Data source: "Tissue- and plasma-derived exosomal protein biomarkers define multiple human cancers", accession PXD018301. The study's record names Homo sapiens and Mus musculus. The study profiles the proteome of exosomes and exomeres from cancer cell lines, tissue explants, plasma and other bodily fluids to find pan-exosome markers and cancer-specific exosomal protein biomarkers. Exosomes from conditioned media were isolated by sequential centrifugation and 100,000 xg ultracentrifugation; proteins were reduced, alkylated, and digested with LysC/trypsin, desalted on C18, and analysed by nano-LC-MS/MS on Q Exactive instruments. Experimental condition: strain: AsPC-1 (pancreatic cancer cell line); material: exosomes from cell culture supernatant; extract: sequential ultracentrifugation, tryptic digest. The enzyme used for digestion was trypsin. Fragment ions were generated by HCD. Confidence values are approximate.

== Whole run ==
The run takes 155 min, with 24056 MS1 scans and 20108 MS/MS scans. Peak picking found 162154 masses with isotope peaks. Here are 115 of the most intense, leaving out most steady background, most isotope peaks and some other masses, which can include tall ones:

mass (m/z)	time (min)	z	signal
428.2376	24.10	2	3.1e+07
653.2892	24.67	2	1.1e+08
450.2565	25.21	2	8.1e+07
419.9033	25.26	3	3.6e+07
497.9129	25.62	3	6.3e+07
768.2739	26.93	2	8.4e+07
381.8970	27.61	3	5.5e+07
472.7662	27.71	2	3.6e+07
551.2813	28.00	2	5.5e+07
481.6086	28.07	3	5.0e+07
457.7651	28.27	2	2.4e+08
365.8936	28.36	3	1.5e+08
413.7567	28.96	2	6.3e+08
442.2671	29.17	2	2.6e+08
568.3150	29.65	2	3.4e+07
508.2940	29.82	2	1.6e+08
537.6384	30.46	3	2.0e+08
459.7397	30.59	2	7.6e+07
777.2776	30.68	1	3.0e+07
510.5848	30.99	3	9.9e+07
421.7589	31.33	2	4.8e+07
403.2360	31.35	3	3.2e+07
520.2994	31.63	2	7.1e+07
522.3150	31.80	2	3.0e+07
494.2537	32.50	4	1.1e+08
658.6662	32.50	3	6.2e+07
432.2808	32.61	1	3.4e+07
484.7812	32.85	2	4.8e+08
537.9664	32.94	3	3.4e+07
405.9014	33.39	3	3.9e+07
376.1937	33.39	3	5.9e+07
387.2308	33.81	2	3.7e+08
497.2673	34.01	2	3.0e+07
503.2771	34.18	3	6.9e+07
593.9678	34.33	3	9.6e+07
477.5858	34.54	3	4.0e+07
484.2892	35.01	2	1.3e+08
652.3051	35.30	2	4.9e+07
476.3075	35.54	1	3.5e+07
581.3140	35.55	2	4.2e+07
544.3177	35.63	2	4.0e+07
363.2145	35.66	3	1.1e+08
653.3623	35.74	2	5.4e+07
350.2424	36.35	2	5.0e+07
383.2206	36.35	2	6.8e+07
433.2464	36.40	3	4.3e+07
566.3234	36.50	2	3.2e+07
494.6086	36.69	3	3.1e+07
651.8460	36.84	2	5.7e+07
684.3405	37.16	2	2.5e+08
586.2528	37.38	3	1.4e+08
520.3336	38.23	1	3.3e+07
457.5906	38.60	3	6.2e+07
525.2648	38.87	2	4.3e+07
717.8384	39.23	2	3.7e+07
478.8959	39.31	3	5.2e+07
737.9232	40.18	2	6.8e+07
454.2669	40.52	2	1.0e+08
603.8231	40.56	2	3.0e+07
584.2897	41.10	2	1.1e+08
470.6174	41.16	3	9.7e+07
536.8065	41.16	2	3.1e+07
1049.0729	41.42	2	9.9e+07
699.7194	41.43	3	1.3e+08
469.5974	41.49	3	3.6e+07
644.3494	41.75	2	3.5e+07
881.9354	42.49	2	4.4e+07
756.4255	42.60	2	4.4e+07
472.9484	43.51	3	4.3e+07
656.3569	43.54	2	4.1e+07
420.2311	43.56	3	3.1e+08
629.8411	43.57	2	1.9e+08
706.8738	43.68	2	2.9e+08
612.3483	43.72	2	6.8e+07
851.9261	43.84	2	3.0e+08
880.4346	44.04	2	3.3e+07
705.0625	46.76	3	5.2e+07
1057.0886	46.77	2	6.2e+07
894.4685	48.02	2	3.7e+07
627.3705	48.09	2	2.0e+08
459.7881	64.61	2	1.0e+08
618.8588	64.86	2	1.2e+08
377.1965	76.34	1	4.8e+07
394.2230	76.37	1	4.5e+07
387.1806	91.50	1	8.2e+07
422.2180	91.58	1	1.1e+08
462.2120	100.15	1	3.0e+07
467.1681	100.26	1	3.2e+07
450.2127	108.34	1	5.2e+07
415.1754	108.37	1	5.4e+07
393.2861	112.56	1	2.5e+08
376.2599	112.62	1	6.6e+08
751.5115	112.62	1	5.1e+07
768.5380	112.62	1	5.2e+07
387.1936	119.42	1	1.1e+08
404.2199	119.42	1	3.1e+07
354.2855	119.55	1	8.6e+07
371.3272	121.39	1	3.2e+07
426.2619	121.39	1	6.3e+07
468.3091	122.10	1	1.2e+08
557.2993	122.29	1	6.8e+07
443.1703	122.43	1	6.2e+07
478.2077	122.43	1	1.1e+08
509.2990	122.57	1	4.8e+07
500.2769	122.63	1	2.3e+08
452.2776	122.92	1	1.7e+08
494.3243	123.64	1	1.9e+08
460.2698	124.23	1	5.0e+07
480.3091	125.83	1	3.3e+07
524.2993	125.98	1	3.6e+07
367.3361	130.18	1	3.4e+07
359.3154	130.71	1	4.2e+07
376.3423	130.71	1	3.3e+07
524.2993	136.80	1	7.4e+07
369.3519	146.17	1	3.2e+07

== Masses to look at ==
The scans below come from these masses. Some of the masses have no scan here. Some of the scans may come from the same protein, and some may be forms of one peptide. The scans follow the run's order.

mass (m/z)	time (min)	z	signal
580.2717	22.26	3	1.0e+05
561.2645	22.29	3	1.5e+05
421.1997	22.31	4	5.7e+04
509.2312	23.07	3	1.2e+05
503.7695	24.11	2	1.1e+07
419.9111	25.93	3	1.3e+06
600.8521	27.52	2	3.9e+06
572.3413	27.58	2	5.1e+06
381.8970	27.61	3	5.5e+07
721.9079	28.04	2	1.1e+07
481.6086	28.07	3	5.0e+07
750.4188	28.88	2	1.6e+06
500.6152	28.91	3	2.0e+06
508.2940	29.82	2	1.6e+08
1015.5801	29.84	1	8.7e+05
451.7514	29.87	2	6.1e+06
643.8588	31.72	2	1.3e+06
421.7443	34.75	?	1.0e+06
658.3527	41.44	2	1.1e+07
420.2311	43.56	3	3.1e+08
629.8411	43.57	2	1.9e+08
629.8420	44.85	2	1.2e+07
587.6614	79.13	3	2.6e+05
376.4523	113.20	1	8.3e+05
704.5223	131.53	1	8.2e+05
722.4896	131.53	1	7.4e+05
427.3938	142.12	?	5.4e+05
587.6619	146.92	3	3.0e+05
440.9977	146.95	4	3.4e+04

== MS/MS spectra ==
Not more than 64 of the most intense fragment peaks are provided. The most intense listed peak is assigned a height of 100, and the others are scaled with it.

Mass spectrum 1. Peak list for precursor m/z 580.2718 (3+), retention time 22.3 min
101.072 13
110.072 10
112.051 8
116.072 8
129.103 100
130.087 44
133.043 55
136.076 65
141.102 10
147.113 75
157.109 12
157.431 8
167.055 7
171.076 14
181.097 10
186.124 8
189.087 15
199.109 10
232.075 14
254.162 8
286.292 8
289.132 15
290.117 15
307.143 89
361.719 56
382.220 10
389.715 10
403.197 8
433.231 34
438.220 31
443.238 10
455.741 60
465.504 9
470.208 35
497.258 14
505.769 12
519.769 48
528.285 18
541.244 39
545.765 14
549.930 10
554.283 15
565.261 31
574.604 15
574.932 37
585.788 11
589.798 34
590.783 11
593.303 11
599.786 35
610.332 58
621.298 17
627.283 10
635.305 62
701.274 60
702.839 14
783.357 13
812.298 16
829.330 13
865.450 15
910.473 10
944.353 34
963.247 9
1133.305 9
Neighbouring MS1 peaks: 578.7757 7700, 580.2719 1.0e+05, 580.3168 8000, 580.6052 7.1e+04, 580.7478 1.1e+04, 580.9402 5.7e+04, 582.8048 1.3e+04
Best candidate: RPQLDK(+57.02)DQC(+57.02)AYC(+57.02)K
Chance of being right: 70%
Alternatives: RPQLDKD(+57.02)QC(+57.02)AYC(+57.02)K 5%
The fragments leave the site open.
Matched peaks for the leading candidate: 147.11: y1; 307.14: y2; 470.21: y3; 541.24: y4; 701.27: y5; 829.33: y6; 944.35: y7; 254.16: b2; 382.22: b3; 610.33: b5; 910.47: b7; 455.74: b7^2; 519.77: b8^2; 599.79: b9^2; 635.31: b10^2; 129.10: y1-H2O; 130.09: y1-NH3; 289.13: y2-H2O; 290.12: y2-NH3; 812.30: y6-NH3; 593.30: b5-NH3; 389.72: b6-NH3^2; 590.78: b9-H2O^2; 232.08: internal-C(+57.02)A; 101.07: immonium Q; 133.04: immonium C(cam); 136.08: immonium Y

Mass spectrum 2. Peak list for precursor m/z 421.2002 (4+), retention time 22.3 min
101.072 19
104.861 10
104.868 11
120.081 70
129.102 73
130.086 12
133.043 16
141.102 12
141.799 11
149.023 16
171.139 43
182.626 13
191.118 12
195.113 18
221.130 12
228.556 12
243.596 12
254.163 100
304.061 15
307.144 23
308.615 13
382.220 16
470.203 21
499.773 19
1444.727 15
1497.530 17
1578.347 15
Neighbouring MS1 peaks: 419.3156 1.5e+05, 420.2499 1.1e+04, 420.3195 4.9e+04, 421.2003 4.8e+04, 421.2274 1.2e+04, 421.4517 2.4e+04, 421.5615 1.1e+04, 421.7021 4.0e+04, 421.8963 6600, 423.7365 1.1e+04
Best candidate: RPQLDKDQC(+57.02)AYC(+57.02)K
Chance of being right: 90%
Matched peaks: 307.14: y2; 470.20: y3; 254.16: b2; 382.22: b3; 129.10: y1-H2O; 130.09: y1-NH3; 101.07: immonium Q; 133.04: immonium C(cam)

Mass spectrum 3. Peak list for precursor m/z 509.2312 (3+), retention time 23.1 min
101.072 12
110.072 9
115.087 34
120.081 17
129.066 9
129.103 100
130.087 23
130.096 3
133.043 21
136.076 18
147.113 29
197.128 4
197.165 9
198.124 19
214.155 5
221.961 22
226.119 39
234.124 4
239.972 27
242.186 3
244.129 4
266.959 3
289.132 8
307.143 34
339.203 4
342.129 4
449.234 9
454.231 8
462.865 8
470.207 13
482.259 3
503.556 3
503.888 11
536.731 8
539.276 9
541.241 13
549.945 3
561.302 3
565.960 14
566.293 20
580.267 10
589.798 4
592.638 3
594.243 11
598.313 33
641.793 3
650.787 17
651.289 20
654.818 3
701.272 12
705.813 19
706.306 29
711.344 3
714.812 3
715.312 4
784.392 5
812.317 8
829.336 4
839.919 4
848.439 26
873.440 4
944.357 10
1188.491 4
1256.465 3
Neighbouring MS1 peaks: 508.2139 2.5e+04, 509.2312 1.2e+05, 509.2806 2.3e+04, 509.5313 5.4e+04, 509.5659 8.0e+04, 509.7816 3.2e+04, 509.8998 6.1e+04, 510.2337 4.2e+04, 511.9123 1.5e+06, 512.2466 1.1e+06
Compared with scan 2, this peptide measures about 156.10 Da lighter. The peaks in common include scan 2's y2 and y3. Moved by the same mass: scan 2's b3 to 226.12 (b2 here).
Best candidate: PQLDKDQC(+57.02)AYC(+57.02)K
Chance of being right: 99%
Matched peaks: 147.11: y1; 307.14: y2; 470.21: y3; 541.24: y4; 701.27: y5; 829.34: y6; 944.36: y7; 536.73: y8^2; 594.24: y9^2; 650.79: y10^2; 714.81: y11^2; 226.12: b2; 339.20: b3; 454.23: b4; 129.10: y1-H2O; 130.09: y1-NH3; 289.13: y2-H2O; 812.32: y6-NH3; 705.81: y11-H2O^2; 706.31: y11-NH3^2; 198.12: a2; 503.56: parent-NH3^3; 101.07: immonium Q; 133.04: immonium C(cam); 136.08: immonium Y; 651.29: y10^2 isotope; 715.31: y11^2 isotope

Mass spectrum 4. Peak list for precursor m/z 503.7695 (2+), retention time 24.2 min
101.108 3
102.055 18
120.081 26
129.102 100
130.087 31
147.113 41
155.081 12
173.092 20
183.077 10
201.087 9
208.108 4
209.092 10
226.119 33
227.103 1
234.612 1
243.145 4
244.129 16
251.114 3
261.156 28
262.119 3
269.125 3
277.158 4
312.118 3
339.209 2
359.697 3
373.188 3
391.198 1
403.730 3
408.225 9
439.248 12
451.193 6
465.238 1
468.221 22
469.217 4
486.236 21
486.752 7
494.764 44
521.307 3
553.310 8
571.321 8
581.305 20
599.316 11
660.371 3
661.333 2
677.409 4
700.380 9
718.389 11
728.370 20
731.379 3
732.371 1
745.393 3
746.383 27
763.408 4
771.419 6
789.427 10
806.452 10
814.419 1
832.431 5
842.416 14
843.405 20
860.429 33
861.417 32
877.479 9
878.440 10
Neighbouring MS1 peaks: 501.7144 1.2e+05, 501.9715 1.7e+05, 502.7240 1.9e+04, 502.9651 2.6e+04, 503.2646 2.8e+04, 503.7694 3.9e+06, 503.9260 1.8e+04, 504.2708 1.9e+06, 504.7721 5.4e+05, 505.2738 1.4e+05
Best candidate: EAERIFNK
Chance of being right: 99%
Matched peaks: 147.11: y1; 261.16: y2; 408.23: y3; 521.31: y4; 677.41: y5; 339.21: y5^2; 806.45: y6; 403.73: y6^2; 439.25: y7^2; 201.09: b2; 486.24: b4; 599.32: b5; 746.38: b6; 860.43: b7; 129.10: y1-H2O; 130.09: y1-NH3; 243.15: y2-H2O; 244.13: y2-NH3; 391.20: y3-NH3; 789.43: y6-NH3; 183.08: b2-H2O; 312.12: b3-H2O; 468.22: b4-H2O; 234.61: b4-H2O^2; 581.31: b5-H2O; 728.37: b6-H2O; 842.42: b7-H2O; 843.41: b7-NH3; 102.06: a1; 173.09: a2; 571.32: a5; 718.39: a6; 832.43: a7; 494.76: parent-H2O^2; 262.12: internal-FN; 101.11: immonium K; 120.08: immonium F

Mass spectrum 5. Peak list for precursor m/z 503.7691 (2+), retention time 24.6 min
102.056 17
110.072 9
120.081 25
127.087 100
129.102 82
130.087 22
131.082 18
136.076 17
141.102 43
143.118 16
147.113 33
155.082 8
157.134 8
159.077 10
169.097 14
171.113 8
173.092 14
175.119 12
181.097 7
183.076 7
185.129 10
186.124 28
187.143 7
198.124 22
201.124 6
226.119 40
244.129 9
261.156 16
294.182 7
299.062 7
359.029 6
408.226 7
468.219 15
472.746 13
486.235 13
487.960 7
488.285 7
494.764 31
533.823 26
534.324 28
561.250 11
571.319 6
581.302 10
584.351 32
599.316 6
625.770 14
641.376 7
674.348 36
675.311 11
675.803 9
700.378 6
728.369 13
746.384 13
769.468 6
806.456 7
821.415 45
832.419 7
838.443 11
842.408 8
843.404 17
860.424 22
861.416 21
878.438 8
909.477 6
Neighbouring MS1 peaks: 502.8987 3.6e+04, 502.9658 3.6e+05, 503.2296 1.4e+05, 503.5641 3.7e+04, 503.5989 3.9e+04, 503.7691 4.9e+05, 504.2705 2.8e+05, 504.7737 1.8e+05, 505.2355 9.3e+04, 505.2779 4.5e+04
The same precursor as scan 4 and at about the same time. Shared peaks include scan 4's b4, b5, b6, b7, y1, y2, y3 and y6.
Best candidate: EAERIFNK
Chance of being right: 99%
Matched peaks: 147.11: y1; 261.16: y2; 408.23: y3; 806.46: y6; 486.24: b4; 599.32: b5; 746.38: b6; 860.42: b7; 129.10: y1-H2O; 130.09: y1-NH3; 244.13: y2-NH3; 183.08: b2-H2O; 468.22: b4-H2O; 581.30: b5-H2O; 728.37: b6-H2O; 843.40: b7-NH3; 102.06: a1; 173.09: a2; 571.32: a5; 494.76: parent-H2O^2; 120.08: immonium F

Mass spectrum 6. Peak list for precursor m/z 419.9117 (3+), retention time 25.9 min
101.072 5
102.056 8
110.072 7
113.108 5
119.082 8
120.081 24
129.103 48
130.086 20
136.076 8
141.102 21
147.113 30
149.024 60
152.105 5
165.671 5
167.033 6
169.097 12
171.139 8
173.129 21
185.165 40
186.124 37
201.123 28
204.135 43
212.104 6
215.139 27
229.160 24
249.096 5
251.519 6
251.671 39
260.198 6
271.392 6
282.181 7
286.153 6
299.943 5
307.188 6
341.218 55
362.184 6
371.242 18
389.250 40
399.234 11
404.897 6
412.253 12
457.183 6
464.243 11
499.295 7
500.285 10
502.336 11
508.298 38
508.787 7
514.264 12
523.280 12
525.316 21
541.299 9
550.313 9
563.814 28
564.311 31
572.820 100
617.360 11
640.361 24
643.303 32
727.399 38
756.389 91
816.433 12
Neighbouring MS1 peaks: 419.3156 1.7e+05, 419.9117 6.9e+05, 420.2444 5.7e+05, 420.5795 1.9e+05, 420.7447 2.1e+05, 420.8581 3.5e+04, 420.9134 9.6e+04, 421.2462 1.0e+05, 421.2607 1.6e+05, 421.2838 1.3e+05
Best candidate: LERLEDLK(+57.02)GK
Chance of being right: 90%
Matched peaks: 147.11: y1; 204.14: y2; 389.25: y3; 502.34: y4; 251.67: y4^2; 617.36: y5; 508.30: y8^2; 572.82: y9^2; 399.23: b3; 756.39: b6; 129.10: y1-H2O; 130.09: y1-NH3; 186.12: y2-H2O; 499.30: y8-H2O^2; 563.81: y9-H2O^2; 564.31: y9-NH3^2; 215.14: a2; 371.24: a3; 286.15: internal-ER; 514.26: internal-RLED; 102.06: immonium E

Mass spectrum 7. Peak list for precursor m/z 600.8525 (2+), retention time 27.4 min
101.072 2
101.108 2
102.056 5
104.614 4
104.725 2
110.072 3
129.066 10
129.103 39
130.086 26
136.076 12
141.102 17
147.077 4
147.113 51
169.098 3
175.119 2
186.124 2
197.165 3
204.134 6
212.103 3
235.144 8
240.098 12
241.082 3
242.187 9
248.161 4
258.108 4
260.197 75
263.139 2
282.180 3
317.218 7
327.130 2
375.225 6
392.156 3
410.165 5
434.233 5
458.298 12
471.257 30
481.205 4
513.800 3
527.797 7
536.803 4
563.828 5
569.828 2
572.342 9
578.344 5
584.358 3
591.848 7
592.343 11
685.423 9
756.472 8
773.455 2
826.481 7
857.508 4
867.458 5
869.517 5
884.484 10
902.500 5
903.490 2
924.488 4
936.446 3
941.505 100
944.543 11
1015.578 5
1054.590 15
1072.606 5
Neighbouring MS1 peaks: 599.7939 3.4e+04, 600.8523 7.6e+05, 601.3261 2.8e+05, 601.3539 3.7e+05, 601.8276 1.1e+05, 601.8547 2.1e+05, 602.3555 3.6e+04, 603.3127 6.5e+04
Best candidate: (+57.02)-KLERLEDLK
Chance of being right: 55%
Alternatives: K(+57.02)LERLEDLK 20%
The fragments leave the site open.
Matched peaks for the leading candidate: 147.11: y1; 260.20: y2; 375.23: y3; 773.46: y6; 902.50: y7; 1015.58: y8; 186.12: b1; 584.36: b4; 826.48: b6; 941.51: b7; 471.26: b7^2; 1054.59: b8; 527.80: b8^2; 129.10: y1-H2O; 130.09: y1-NH3; 242.19: y2-H2O; 884.48: y7-H2O; 282.18: b2-NH3; 924.49: b7-NH3; 591.85: parent-H2O^2; 592.34: parent-NH3^2; 101.11: immonium K; 102.06: immonium E

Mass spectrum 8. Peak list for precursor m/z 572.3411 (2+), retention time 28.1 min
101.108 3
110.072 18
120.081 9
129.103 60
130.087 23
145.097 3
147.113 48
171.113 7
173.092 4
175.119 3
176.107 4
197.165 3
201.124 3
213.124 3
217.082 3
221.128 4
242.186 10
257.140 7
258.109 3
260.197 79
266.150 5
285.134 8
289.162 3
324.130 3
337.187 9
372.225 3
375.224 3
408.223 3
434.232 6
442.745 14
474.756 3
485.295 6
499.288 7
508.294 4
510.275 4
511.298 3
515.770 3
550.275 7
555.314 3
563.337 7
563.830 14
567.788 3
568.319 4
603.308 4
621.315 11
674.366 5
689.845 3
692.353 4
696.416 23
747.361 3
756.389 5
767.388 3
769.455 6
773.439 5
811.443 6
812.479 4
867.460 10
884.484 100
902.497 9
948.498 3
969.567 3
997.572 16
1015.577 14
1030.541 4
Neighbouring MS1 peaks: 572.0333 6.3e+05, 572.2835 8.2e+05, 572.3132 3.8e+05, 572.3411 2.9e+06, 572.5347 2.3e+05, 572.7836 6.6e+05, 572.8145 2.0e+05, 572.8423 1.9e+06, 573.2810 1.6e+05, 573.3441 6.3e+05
Best candidate: KLERLEDLK
Chance of being right: 99%
Matched peaks: 147.11: y1; 260.20: y2; 375.22: y3; 902.50: y7; 1015.58: y8; 508.29: y8^2; 242.19: b2; 769.46: b6; 884.48: b7; 442.75: b7^2; 997.57: b8; 499.29: b8^2; 129.10: y1-H2O; 130.09: y1-NH3; 867.46: b7-NH3; 434.23: b7-NH3^2; 101.11: a1; 969.57: a8; 563.34: parent-H2O^2; 563.83: parent-NH3^2
Likely also present: HFPPAAATDTAADAHDPARPGAK, 4+, precursor 572.03. Ions: 285.13: b2; 372.23: y4; 550.28: b5; 621.32: b6; 692.35: b7; 696.42: y7; 811.44: y8; 948.50: y9

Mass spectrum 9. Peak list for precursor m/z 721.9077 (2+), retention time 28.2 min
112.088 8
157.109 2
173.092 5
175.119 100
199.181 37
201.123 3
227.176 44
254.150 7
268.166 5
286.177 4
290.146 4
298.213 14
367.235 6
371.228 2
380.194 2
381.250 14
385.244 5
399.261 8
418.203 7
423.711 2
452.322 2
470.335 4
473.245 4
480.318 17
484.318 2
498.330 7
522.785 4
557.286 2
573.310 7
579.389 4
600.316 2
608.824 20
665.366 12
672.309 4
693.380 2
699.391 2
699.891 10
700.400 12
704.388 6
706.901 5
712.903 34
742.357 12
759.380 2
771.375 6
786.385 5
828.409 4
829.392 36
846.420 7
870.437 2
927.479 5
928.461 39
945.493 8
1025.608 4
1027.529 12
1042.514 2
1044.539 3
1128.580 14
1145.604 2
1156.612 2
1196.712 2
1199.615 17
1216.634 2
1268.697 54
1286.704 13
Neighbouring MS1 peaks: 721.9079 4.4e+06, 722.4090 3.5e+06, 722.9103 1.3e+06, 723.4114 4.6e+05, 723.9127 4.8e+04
Best candidate: LLATVVSGQRQDR
Chance of being right: 99%
Matched peaks: 175.12: y1; 290.15: y2; 418.20: y3; 759.38: y6; 380.19: y6^2; 846.42: y7; 423.71: y7^2; 945.49: y8; 473.25: y8^2; 1044.54: y9; 522.79: y9^2; 1145.60: y10; 573.31: y10^2; 1216.63: y11; 608.82: y11^2; 665.37: y12^2; 227.18: b2; 298.21: b3; 399.26: b4; 498.33: b5; 1025.61: b10; 1268.70: b12; 157.11: y1-H2O; 557.29: y4-NH3; 742.36: y6-NH3; 828.41: y7-H2O; 829.39: y7-NH3; 927.48: y8-H2O; 928.46: y8-NH3; 1027.53: y9-NH3; 1128.58: y10-NH3; 1199.62: y11-NH3; 600.32: y11-NH3^2; 381.25: b4-H2O; 480.32: b5-H2O; 579.39: b6-H2O; 199.18: a2; 470.34: a5; 712.90: parent-H2O^2; 173.09: internal-AT; 201.12: internal-TV; 268.17: internal-LAT-H2O; 286.18: internal-LAT; 371.23: internal-ATVV; 385.24: internal-LATV; 112.09: immonium R-NH3

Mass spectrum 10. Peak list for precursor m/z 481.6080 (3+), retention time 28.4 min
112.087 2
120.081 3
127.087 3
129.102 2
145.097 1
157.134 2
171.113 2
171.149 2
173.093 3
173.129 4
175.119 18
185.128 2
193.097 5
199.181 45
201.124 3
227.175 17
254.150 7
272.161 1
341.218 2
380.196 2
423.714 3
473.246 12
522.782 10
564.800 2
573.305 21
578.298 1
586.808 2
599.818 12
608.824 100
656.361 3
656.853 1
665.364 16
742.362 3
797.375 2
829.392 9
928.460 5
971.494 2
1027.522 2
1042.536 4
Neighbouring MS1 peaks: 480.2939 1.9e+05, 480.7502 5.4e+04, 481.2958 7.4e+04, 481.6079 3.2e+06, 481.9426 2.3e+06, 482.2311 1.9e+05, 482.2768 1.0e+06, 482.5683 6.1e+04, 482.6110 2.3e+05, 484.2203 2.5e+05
Same neutral mass as scan 9, at another charge and at about the same time. Shared peaks include scan 9's y1, y6^2, y7^2, y8^2, y9^2, y10^2, y11^2 and y12^2.
Best candidate: LLATVVSGQRQDR
Chance of being right: 99%
Matched peaks: 175.12: y1; 380.20: y6^2; 423.71: y7^2; 473.25: y8^2; 522.78: y9^2; 573.31: y10^2; 608.82: y11^2; 665.36: y12^2; 227.18: b2; 742.36: y6-NH3; 829.39: y7-NH3; 928.46: y8-NH3; 1027.52: y9-NH3; 599.82: y11-H2O^2; 656.36: y12-H2O^2; 656.85: y12-NH3^2; 199.18: a2; 145.10: internal-AT-CO; 157.13: internal-LA-CO; 173.09: internal-AT; 173.13: internal-TV-CO; 185.13: internal-LA; 201.12: internal-TV; 254.15: internal-ATV-H2O; 272.16: internal-ATV; 112.09: immonium R-NH3

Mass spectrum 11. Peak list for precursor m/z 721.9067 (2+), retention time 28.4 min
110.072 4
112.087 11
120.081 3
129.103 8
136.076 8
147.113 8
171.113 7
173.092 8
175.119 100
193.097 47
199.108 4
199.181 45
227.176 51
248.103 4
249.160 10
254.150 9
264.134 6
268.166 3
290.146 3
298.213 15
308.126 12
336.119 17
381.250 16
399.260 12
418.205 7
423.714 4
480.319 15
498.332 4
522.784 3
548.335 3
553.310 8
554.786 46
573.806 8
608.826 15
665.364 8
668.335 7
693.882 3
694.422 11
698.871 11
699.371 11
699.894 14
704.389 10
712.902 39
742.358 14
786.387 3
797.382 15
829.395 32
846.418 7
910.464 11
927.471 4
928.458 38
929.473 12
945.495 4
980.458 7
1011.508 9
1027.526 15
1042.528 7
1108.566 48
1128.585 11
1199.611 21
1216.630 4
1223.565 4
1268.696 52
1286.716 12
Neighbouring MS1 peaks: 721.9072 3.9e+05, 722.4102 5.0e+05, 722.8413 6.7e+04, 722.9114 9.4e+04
The same precursor as scan 9 and at about the same time. Shared peaks include scan 9's y3, y7, y7^2, y8, y9^2, y11, y11^2 and y12^2.
Best candidate: LLATVVSGQRQDR
Chance of being right: 99%
Matched peaks: 175.12: y1; 290.15: y2; 418.21: y3; 846.42: y7; 423.71: y7^2; 945.50: y8; 522.78: y9^2; 1216.63: y11; 608.83: y11^2; 665.36: y12^2; 227.18: b2; 298.21: b3; 399.26: b4; 498.33: b5; 1268.70: b12; 742.36: y6-NH3; 829.40: y7-NH3; 927.47: y8-H2O; 928.46: y8-NH3; 1027.53: y9-NH3; 1128.59: y10-NH3; 1199.61: y11-NH3; 381.25: b4-H2O; 480.32: b5-H2O; 199.18: a2; 712.90: parent-H2O^2; 173.09: internal-AT; 112.09: immonium R-NH3

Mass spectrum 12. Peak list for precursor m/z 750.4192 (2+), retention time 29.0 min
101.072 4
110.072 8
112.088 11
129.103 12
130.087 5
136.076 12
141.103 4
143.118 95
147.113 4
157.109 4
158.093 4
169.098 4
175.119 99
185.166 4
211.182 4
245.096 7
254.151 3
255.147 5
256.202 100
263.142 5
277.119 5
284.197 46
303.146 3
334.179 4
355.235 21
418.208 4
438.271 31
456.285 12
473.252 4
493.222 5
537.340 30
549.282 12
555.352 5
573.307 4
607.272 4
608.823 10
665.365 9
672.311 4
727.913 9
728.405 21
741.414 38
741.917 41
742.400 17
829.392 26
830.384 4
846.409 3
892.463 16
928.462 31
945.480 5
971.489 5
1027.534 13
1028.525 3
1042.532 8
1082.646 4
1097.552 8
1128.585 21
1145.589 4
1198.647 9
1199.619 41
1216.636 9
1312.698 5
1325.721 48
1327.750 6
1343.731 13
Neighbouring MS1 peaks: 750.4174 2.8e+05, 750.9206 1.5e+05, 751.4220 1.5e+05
Compared with scan 10, the neutral mass is about 57.02 Da heavier. The peaks in common include scan 10's y1, y8^2, y10^2, y11^2 and y12^2. Shifted by that mass: scan 10's b2 to 284.20.
Best candidate: (+57.02)-LLATVVSGQRQDR
Chance of being right: 85%
Matched peaks: 175.12: y1; 418.21: y3; 846.41: y7; 945.48: y8; 473.25: y8^2; 1145.59: y10; 573.31: y10^2; 1216.64: y11; 608.82: y11^2; 665.37: y12^2; 284.20: b2; 355.24: b3; 456.29: b4; 555.35: b5; 1082.65: b10; 1325.72: b12; 157.11: y1-H2O; 158.09: y1-NH3; 829.39: y7-NH3; 928.46: y8-NH3; 1027.53: y9-NH3; 1128.59: y10-NH3; 1198.65: y11-H2O; 1199.62: y11-NH3; 1312.70: y12-NH3; 438.27: b4-H2O; 537.34: b5-H2O; 143.12: a1; 256.20: a2; 741.41: parent-H2O^2; 741.92: parent-NH3^2; 101.07: immonium Q; 112.09: immonium R-NH3

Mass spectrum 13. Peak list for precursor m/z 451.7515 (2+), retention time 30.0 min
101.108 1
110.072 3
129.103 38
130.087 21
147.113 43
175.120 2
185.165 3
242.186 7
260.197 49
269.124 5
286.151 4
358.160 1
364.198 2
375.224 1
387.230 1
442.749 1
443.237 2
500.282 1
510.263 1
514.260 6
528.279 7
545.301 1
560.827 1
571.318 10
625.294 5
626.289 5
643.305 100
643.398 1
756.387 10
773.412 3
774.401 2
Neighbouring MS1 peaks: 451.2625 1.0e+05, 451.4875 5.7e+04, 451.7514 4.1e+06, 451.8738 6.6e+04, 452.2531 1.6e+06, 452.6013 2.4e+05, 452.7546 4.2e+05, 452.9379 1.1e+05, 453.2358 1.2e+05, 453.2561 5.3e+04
Against scan 8, this peptide measures about 241.18 Da lighter. The peaks in common include scan 8's y1, y2 and y3. Moved by the same mass: scan 8's b6 to 528.28 (b4 here), b7 to 643.31 (b5 here), b8 to 756.39 (b6 here).
Best candidate: ERLEDLK
Chance of being right: 99%
Matched peaks: 147.11: y1; 260.20: y2; 375.22: y3; 387.23: y6^2; 286.15: b2; 528.28: b4; 643.31: b5; 756.39: b6; 129.10: y1-H2O; 130.09: y1-NH3; 242.19: y2-H2O; 269.12: b2-NH3; 510.26: b4-H2O; 625.29: b5-H2O; 500.28: a4; 442.75: parent-H2O^2; 443.24: parent-NH3^2; 358.16: internal-LED; 514.26: internal-RLED; 101.11: immonium K

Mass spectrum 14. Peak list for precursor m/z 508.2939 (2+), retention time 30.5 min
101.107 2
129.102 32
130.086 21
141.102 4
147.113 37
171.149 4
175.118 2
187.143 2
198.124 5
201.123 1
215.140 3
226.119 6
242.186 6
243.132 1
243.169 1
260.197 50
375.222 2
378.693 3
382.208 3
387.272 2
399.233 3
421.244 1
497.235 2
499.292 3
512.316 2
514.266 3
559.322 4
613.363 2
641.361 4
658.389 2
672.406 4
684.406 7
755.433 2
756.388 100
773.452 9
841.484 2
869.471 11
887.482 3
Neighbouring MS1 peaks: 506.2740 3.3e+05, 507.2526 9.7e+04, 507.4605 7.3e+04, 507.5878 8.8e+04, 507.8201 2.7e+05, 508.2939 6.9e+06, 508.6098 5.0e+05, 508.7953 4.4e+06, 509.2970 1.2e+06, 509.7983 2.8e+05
Compared with scan 13, this peptide measures about 113.08 Da heavier. Recurring here: scan 13's y1, y2 and y3. Moved by the same mass: scan 13's b2 to 399.23 (b3 here), b4 to 641.36 (b5 here), b5 to 756.39 (b6 here), b6 to 869.47 (b7 here).
Best candidate: LERLEDLK
Chance of being right: 90%
Alternatives: IERLEDLK 5%
Leucine and isoleucine cannot be told apart here.
Matched peaks for the leading candidate: 147.11: y1; 260.20: y2; 375.22: y3; 773.45: y6; 243.13: b2; 399.23: b3; 512.32: b4; 641.36: b5; 756.39: b6; 378.69: b6^2; 869.47: b7; 129.10: y1-H2O; 130.09: y1-NH3; 242.19: y2-H2O; 243.17: y2-NH3; 755.43: y6-H2O; 382.21: b3-NH3; 215.14: a2; 613.36: a5; 499.29: parent-H2O^2; 101.11: immonium K

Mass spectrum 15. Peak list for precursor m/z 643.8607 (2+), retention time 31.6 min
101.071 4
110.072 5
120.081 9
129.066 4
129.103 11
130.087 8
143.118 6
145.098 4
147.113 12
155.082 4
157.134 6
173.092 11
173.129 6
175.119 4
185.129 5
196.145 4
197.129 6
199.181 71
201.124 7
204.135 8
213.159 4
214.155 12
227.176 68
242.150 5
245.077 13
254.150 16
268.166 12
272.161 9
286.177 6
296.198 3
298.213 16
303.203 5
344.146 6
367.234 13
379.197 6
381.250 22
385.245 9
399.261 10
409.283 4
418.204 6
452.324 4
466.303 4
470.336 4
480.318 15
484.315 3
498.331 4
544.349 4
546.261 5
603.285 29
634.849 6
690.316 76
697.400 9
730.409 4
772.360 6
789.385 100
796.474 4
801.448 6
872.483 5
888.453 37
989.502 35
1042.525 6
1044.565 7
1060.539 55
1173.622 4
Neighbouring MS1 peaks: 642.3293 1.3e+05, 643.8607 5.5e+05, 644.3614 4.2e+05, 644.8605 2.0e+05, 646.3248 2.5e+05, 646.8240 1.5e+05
Relative to scan 11, the neutral mass is about 156.09 Da lighter. Recurring here: that scan's b2, b3, b4 and b5. Moved by the same mass: scan 11's y7 to 690.32 (y6 here), y8 to 789.39 (y7 here), y11 to 1060.54 (y10 here).
Best candidate: LLATVVSGQRQD
Chance of being right: 99%
Matched peaks: 418.20: y3; 546.26: y4; 603.29: y5; 690.32: y6; 789.39: y7; 888.45: y8; 989.50: y9; 1060.54: y10; 1173.62: y11; 227.18: b2; 298.21: b3; 399.26: b4; 498.33: b5; 245.08: y2-NH3; 772.36: y7-NH3; 1042.53: y10-H2O; 381.25: b4-H2O; 480.32: b5-H2O; 199.18: a2; 470.34: a5; 634.85: parent-H2O^2; 145.10: internal-AT-CO; 155.08: internal-AT-H2O; 157.13: internal-LA-CO; 173.09: internal-AT; 173.13: internal-TV-CO; 185.13: internal-LA; 201.12: internal-TV; 254.15: internal-ATV-H2O; 268.17: internal-LAT-H2O; 272.16: internal-ATV; 286.18: internal-LAT; 385.25: internal-LATV; 101.07: immonium Q

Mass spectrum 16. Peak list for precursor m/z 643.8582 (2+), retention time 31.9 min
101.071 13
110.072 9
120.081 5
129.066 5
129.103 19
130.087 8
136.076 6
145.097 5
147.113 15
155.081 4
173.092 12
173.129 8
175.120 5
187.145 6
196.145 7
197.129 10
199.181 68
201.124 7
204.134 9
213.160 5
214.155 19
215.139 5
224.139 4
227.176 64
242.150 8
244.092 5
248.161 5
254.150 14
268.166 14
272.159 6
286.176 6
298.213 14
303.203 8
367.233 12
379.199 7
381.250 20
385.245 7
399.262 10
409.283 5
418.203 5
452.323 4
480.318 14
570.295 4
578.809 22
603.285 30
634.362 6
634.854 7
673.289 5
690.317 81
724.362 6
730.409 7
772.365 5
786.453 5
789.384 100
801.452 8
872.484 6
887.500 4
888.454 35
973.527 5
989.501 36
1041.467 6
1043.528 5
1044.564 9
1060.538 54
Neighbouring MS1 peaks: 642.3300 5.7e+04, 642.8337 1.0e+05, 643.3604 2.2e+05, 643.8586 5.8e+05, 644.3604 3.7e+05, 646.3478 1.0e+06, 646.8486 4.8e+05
Same precursor as scan 15 and at about the same time. The peaks in common include scan 15's b4, y3, y5, y6, y7, y8, y9 and y10.
Best candidate: LLATVVSGQRQD
Chance of being right: 99%
Matched peaks: 418.20: y3; 603.29: y5; 690.32: y6; 789.38: y7; 888.45: y8; 989.50: y9; 1060.54: y10; 227.18: b2; 298.21: b3; 399.26: b4; 244.09: y2-H2O; 673.29: y6-NH3; 772.37: y7-NH3; 381.25: b4-H2O; 480.32: b5-H2O; 199.18: a2; 634.85: parent-H2O^2; 145.10: internal-AT-CO; 155.08: internal-AT-H2O; 173.09: internal-AT; 173.13: internal-TV-CO; 201.12: internal-TV; 254.15: internal-ATV-H2O; 268.17: internal-LAT-H2O; 272.16: internal-ATV; 286.18: internal-LAT; 385.25: internal-LATV; 101.07: immonium Q

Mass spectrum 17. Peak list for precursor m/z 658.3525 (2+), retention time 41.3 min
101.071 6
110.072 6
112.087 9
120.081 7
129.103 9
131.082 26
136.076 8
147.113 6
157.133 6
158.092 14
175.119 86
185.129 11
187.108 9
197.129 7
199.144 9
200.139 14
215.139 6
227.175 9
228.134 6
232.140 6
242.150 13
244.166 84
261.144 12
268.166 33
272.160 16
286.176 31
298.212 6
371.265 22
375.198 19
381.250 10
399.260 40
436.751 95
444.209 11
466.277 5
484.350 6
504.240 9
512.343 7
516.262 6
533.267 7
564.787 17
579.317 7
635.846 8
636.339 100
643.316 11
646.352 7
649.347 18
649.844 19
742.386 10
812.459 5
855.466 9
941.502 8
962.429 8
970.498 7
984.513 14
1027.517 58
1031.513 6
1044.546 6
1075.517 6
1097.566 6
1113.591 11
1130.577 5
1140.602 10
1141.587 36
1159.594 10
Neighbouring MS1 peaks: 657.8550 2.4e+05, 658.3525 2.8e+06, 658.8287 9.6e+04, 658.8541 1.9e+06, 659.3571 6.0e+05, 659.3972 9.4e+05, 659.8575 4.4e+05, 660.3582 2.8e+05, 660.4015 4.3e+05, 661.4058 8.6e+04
Best candidate: (+57.02)-TLGDLVREAER
Chance of being right: 70%
Matched peaks: 175.12: y1; 375.20: y3; 504.24: y4; 436.75: y7^2; 1044.55: y9; 579.32: y10^2; 272.16: b2; 444.21: b4; 812.46: b7; 941.50: b8; 1141.59: b10; 158.09: y1-NH3; 643.32: y5-NH3; 742.39: y6-NH3; 855.47: y7-NH3; 970.50: y8-NH3; 1027.52: y9-NH3; 1140.60: y10-NH3; 131.08: a1; 244.17: a2; 1113.59: a10; 649.35: parent-H2O^2; 649.84: parent-NH3^2; 112.09: immonium R-NH3

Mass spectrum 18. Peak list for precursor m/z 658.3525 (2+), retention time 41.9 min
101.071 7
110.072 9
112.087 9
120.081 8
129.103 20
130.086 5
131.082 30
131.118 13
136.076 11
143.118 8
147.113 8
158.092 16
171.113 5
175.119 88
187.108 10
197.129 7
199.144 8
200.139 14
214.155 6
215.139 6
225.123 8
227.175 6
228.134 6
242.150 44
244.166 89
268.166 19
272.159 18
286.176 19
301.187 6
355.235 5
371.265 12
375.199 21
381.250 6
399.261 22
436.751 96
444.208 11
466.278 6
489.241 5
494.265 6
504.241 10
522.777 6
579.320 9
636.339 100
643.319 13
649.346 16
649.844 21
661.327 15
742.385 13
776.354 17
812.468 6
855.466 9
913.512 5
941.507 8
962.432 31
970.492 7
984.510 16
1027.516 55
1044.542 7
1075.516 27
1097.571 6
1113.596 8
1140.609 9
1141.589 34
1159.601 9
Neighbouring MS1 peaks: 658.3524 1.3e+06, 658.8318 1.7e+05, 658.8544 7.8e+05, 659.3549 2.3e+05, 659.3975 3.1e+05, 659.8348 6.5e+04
Best candidate: (+57.02)-TLGDLVREAER
Chance of being right: 70%
Matched peaks: 175.12: y1; 375.20: y3; 504.24: y4; 436.75: y7^2; 494.27: y8^2; 1044.54: y9; 522.78: y9^2; 579.32: y10^2; 272.16: b2; 444.21: b4; 812.47: b7; 941.51: b8; 1141.59: b10; 158.09: y1-NH3; 643.32: y5-NH3; 742.39: y6-NH3; 855.47: y7-NH3; 970.49: y8-NH3; 1027.52: y9-NH3; 1140.61: y10-NH3; 131.08: a1; 244.17: a2; 301.19: a3; 913.51: a8; 1113.60: a10; 649.35: parent-H2O^2; 649.84: parent-NH3^2; 143.12: internal-LG-CO; 171.11: internal-LG; 112.09: immonium R-NH3

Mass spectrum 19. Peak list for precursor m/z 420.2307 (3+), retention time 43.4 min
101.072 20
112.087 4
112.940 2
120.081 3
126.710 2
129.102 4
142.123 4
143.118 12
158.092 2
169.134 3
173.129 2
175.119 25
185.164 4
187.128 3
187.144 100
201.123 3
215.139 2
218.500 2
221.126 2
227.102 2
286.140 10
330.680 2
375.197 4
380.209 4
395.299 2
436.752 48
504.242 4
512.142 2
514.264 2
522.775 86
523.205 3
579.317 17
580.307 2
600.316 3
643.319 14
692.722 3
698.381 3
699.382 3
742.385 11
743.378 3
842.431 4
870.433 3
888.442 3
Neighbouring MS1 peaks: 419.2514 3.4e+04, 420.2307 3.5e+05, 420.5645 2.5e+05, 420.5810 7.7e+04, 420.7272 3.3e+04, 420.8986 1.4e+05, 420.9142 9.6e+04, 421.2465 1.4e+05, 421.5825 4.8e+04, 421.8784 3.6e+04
Best candidate: TLGDLVREAER
Chance of being right: 99%
Matched peaks: 175.12: y1; 375.20: y3; 504.24: y4; 380.21: y6^2; 436.75: y7^2; 522.78: y9^2; 579.32: y10^2; 215.14: b2; 158.09: y1-NH3; 643.32: y5-NH3; 742.39: y6-NH3; 514.26: y9-NH3^2; 187.14: a2; 286.14: internal-LGD; 112.09: immonium R-NH3

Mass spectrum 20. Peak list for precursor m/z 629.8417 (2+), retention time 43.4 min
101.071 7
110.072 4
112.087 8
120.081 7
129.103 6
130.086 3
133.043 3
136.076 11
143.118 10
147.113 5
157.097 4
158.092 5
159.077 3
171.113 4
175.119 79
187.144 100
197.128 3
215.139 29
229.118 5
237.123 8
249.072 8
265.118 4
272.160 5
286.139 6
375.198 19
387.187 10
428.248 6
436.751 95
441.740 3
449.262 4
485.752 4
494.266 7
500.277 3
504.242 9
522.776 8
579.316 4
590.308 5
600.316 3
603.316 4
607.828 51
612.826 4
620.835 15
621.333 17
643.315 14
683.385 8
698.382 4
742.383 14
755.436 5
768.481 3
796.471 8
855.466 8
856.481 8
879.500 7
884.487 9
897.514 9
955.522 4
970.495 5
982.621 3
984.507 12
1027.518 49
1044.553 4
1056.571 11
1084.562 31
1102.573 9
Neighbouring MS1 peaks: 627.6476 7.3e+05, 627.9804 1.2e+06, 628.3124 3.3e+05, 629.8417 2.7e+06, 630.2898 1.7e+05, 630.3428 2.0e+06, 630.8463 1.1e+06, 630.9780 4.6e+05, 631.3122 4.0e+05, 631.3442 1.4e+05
Same neutral mass as scan 19, in a different charge state and at about the same time. Shared peaks include that scan's b2, y1, y3, y4, y7^2, y9^2 and y10^2.
Best candidate: TLGDLVREAER
Chance of being right: 99%
Matched peaks: 175.12: y1; 375.20: y3; 504.24: y4; 436.75: y7^2; 494.27: y8^2; 1044.55: y9; 522.78: y9^2; 579.32: y10^2; 215.14: b2; 272.16: b3; 387.19: b4; 500.28: b5; 755.44: b7; 884.49: b8; 955.52: b9; 1084.56: b10; 158.09: y1-NH3; 643.32: y5-NH3; 742.38: y6-NH3; 855.47: y7-NH3; 970.50: y8-NH3; 485.75: y8-NH3^2; 1027.52: y9-NH3; 197.13: b2-H2O; 187.14: a2; 1056.57: a10; 620.84: parent-H2O^2; 621.33: parent-NH3^2; 143.12: internal-LG-CO; 171.11: internal-LG; 229.12: internal-DL; 286.14: internal-LGD; 112.09: immonium R-NH3

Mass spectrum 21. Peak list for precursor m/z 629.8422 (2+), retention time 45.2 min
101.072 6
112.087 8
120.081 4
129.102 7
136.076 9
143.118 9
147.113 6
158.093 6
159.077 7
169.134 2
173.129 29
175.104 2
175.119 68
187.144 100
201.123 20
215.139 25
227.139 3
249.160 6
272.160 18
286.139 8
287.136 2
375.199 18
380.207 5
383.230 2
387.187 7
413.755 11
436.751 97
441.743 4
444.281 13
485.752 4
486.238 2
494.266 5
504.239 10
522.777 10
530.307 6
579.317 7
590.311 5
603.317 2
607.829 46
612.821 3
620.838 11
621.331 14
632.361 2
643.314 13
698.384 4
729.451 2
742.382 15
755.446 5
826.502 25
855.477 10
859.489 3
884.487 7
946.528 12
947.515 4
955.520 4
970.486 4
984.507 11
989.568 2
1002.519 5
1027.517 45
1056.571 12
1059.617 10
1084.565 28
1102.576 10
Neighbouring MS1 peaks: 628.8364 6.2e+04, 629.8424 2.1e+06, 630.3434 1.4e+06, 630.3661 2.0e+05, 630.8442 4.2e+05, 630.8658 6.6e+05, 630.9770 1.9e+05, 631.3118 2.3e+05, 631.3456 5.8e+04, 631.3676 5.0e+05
The same neutral mass as scan 19, at another charge, but 2 min later. The peaks in common include that scan's b2, y1, y3, y4, y6^2, y7^2, y9^2 and y10^2.
Best candidate: TLGDLVREAER
Chance of being right: 99%
Matched peaks: 175.12: y1; 375.20: y3; 504.24: y4; 380.21: y6^2; 436.75: y7^2; 494.27: y8^2; 522.78: y9^2; 579.32: y10^2; 215.14: b2; 272.16: b3; 387.19: b4; 755.45: b7; 884.49: b8; 955.52: b9; 1084.57: b10; 158.09: y1-NH3; 287.14: y2-NH3; 486.24: y4-H2O; 643.31: y5-NH3; 742.38: y6-NH3; 855.48: y7-NH3; 970.49: y8-NH3; 485.75: y8-NH3^2; 1027.52: y9-NH3; 187.14: a2; 1056.57: a10; 620.84: parent-H2O^2; 621.33: parent-NH3^2; 286.14: internal-LGD; 112.09: immonium R-NH3

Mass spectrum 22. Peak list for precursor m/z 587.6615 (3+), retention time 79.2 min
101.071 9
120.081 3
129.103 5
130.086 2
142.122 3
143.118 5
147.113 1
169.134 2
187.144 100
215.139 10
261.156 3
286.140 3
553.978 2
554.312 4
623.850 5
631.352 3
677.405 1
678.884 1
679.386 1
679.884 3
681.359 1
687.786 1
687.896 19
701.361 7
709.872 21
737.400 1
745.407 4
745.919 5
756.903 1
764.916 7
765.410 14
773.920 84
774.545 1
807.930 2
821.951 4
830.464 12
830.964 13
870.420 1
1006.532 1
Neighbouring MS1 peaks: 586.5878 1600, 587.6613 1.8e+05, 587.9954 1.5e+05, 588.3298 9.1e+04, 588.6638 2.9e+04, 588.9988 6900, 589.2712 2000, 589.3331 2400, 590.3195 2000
Against scan 19, this peptide measures about 502.29 Da heavier. Shared peaks include that scan's b2. Moved by the same mass, divided by the ion's charge: scan 19's y1 to 677.41 (y5 here), y4 to 1006.53 (y8 here), y6^2 to 631.35 (y10^2 here), y7^2 to 687.90 (y11^2 here), y9^2 to 773.92 (y13^2 here).
Best candidate: TLGDLVREAERIFNK
Chance of being right: 99%
Matched peaks: 147.11: y1; 261.16: y2; 677.41: y5; 1006.53: y8; 631.35: y10^2; 687.90: y11^2; 745.41: y12^2; 773.92: y13^2; 830.46: y14^2; 553.98: y14^3; 215.14: b2; 807.93: b14^2; 129.10: y1-H2O; 130.09: y1-NH3; 678.88: y11-H2O^2; 679.39: y11-NH3^2; 764.92: y13-H2O^2; 765.41: y13-NH3^2; 821.95: y14-NH3^2; 187.14: a2; 286.14: internal-LGD; 120.08: immonium F; 554.31: y14^3 isotope; 830.96: y14^2 isotope

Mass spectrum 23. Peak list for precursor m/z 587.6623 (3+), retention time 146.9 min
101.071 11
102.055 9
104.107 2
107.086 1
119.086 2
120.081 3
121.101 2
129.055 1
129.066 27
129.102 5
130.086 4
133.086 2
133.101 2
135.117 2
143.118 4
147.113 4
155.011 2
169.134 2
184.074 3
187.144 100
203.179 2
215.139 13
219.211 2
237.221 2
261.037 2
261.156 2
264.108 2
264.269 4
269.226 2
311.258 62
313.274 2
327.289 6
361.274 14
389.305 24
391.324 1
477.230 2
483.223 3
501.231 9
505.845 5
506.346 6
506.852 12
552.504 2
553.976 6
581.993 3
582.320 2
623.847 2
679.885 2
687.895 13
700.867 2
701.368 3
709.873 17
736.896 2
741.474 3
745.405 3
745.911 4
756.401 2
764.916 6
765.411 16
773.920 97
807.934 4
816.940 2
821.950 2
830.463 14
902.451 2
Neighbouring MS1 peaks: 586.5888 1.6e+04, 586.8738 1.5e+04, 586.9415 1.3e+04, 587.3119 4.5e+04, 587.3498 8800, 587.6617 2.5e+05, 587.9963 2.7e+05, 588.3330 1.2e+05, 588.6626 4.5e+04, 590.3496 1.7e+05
The same precursor as scan 22, but 68 min later. Shared peaks include scan 22's b14^2, y1, y2, y11^2, y12^2, y13^2, y14^2 and y14^3.
Best candidate: TLGDLVREAERIFNK
Chance of being right: 90%
Matched peaks: 147.11: y1; 261.16: y2; 687.90: y11^2; 745.41: y12^2; 773.92: y13^2; 830.46: y14^2; 553.98: y14^3; 215.14: b2; 807.93: b14^2; 129.10: y1-H2O; 130.09: y1-NH3; 736.90: y12-NH3^2; 764.92: y13-H2O^2; 765.41: y13-NH3^2; 821.95: y14-NH3^2; 187.14: a2; 102.06: immonium E; 120.08: immonium F; 745.91: y12^2 isotope

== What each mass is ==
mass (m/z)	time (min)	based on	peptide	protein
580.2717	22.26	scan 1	RPQLDK(+57.02)DQC(+57.02)AYC(+57.02)K (uncertain)	Gag-Pol polyprotein (Q1KYL9), if the peptide is right
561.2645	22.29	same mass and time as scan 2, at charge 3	RPQLDKDQC(+57.02)AYC(+57.02)K	Gag-Pol polyprotein (Q1KYL9)
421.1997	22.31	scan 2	RPQLDKDQC(+57.02)AYC(+57.02)K	Gag-Pol polyprotein (Q1KYL9)
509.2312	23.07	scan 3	PQLDKDQC(+57.02)AYC(+57.02)K	Gag-Pol polyprotein (Q1KYL9)
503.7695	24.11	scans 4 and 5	EAERIFNK	Gag-Pol polyprotein (Q1KYL9)
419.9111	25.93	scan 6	LERLEDLK(+57.02)GK	Gag-Pol polyprotein (Q1KYL9)
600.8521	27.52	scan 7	(+57.02)-KLERLEDLK (uncertain)	Gag-Pol polyprotein (Q1KYL9), if the peptide is right
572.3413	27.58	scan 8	KLERLEDLK	Gag-Pol polyprotein (Q1KYL9)
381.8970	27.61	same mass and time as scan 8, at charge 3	KLERLEDLK	Gag-Pol polyprotein (Q1KYL9)
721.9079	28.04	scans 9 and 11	LLATVVSGQRQDR	Gag-Pol polyprotein (Q1KYL9)
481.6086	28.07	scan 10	LLATVVSGQRQDR	Gag-Pol polyprotein (Q1KYL9)
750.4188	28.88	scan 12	(+57.02)-LLATVVSGQRQDR	Gag-Pol polyprotein (Q1KYL9)
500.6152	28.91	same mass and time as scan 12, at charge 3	(+57.02)-LLATVVSGQRQDR	Gag-Pol polyprotein (Q1KYL9)
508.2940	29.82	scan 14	LERLEDLK	Gag-Pol polyprotein (Q1KYL9)
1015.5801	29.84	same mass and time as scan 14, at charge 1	LERLEDLK	Gag-Pol polyprotein (Q1KYL9)
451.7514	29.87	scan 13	ERLEDLK	Gag-Pol polyprotein (Q1KYL9) (or a close relative)
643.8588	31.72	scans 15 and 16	LLATVVSGQRQD	Gag-Pol polyprotein (Q1KYL9)
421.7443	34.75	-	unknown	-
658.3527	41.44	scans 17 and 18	(+57.02)-TLGDLVREAER (uncertain)	Gag-Pol polyprotein (Q1KYL9), if the peptide is right
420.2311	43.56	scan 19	TLGDLVREAER	Gag-Pol polyprotein (Q1KYL9)
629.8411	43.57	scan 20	TLGDLVREAER	Gag-Pol polyprotein (Q1KYL9)
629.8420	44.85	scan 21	TLGDLVREAER	Gag-Pol polyprotein (Q1KYL9)
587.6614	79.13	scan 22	TLGDLVREAERIFNK	Gag-Pol polyprotein (Q1KYL9)
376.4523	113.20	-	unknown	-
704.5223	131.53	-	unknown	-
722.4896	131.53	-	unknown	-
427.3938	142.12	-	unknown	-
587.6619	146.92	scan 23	TLGDLVREAERIFNK	Gag-Pol polyprotein (Q1KYL9)
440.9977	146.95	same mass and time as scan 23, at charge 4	TLGDLVREAERIFNK	Gag-Pol polyprotein (Q1KYL9)

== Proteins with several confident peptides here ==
- Scans 2, 3, 4, 5, 6, 8, 9, 10, 11, 12, 13, 14, 15, 16, 19, 20, 21, 22 and 23: 11 peptides of Gag-Pol polyprotein (Q1KYL9, Mus musculus). These scans cover residues 407-432, 476-488 and 495-507 of its 1734 residues. 1 of the peptides could also come from a close relative. Scans 1, 7, 17 and 18 may belong here too.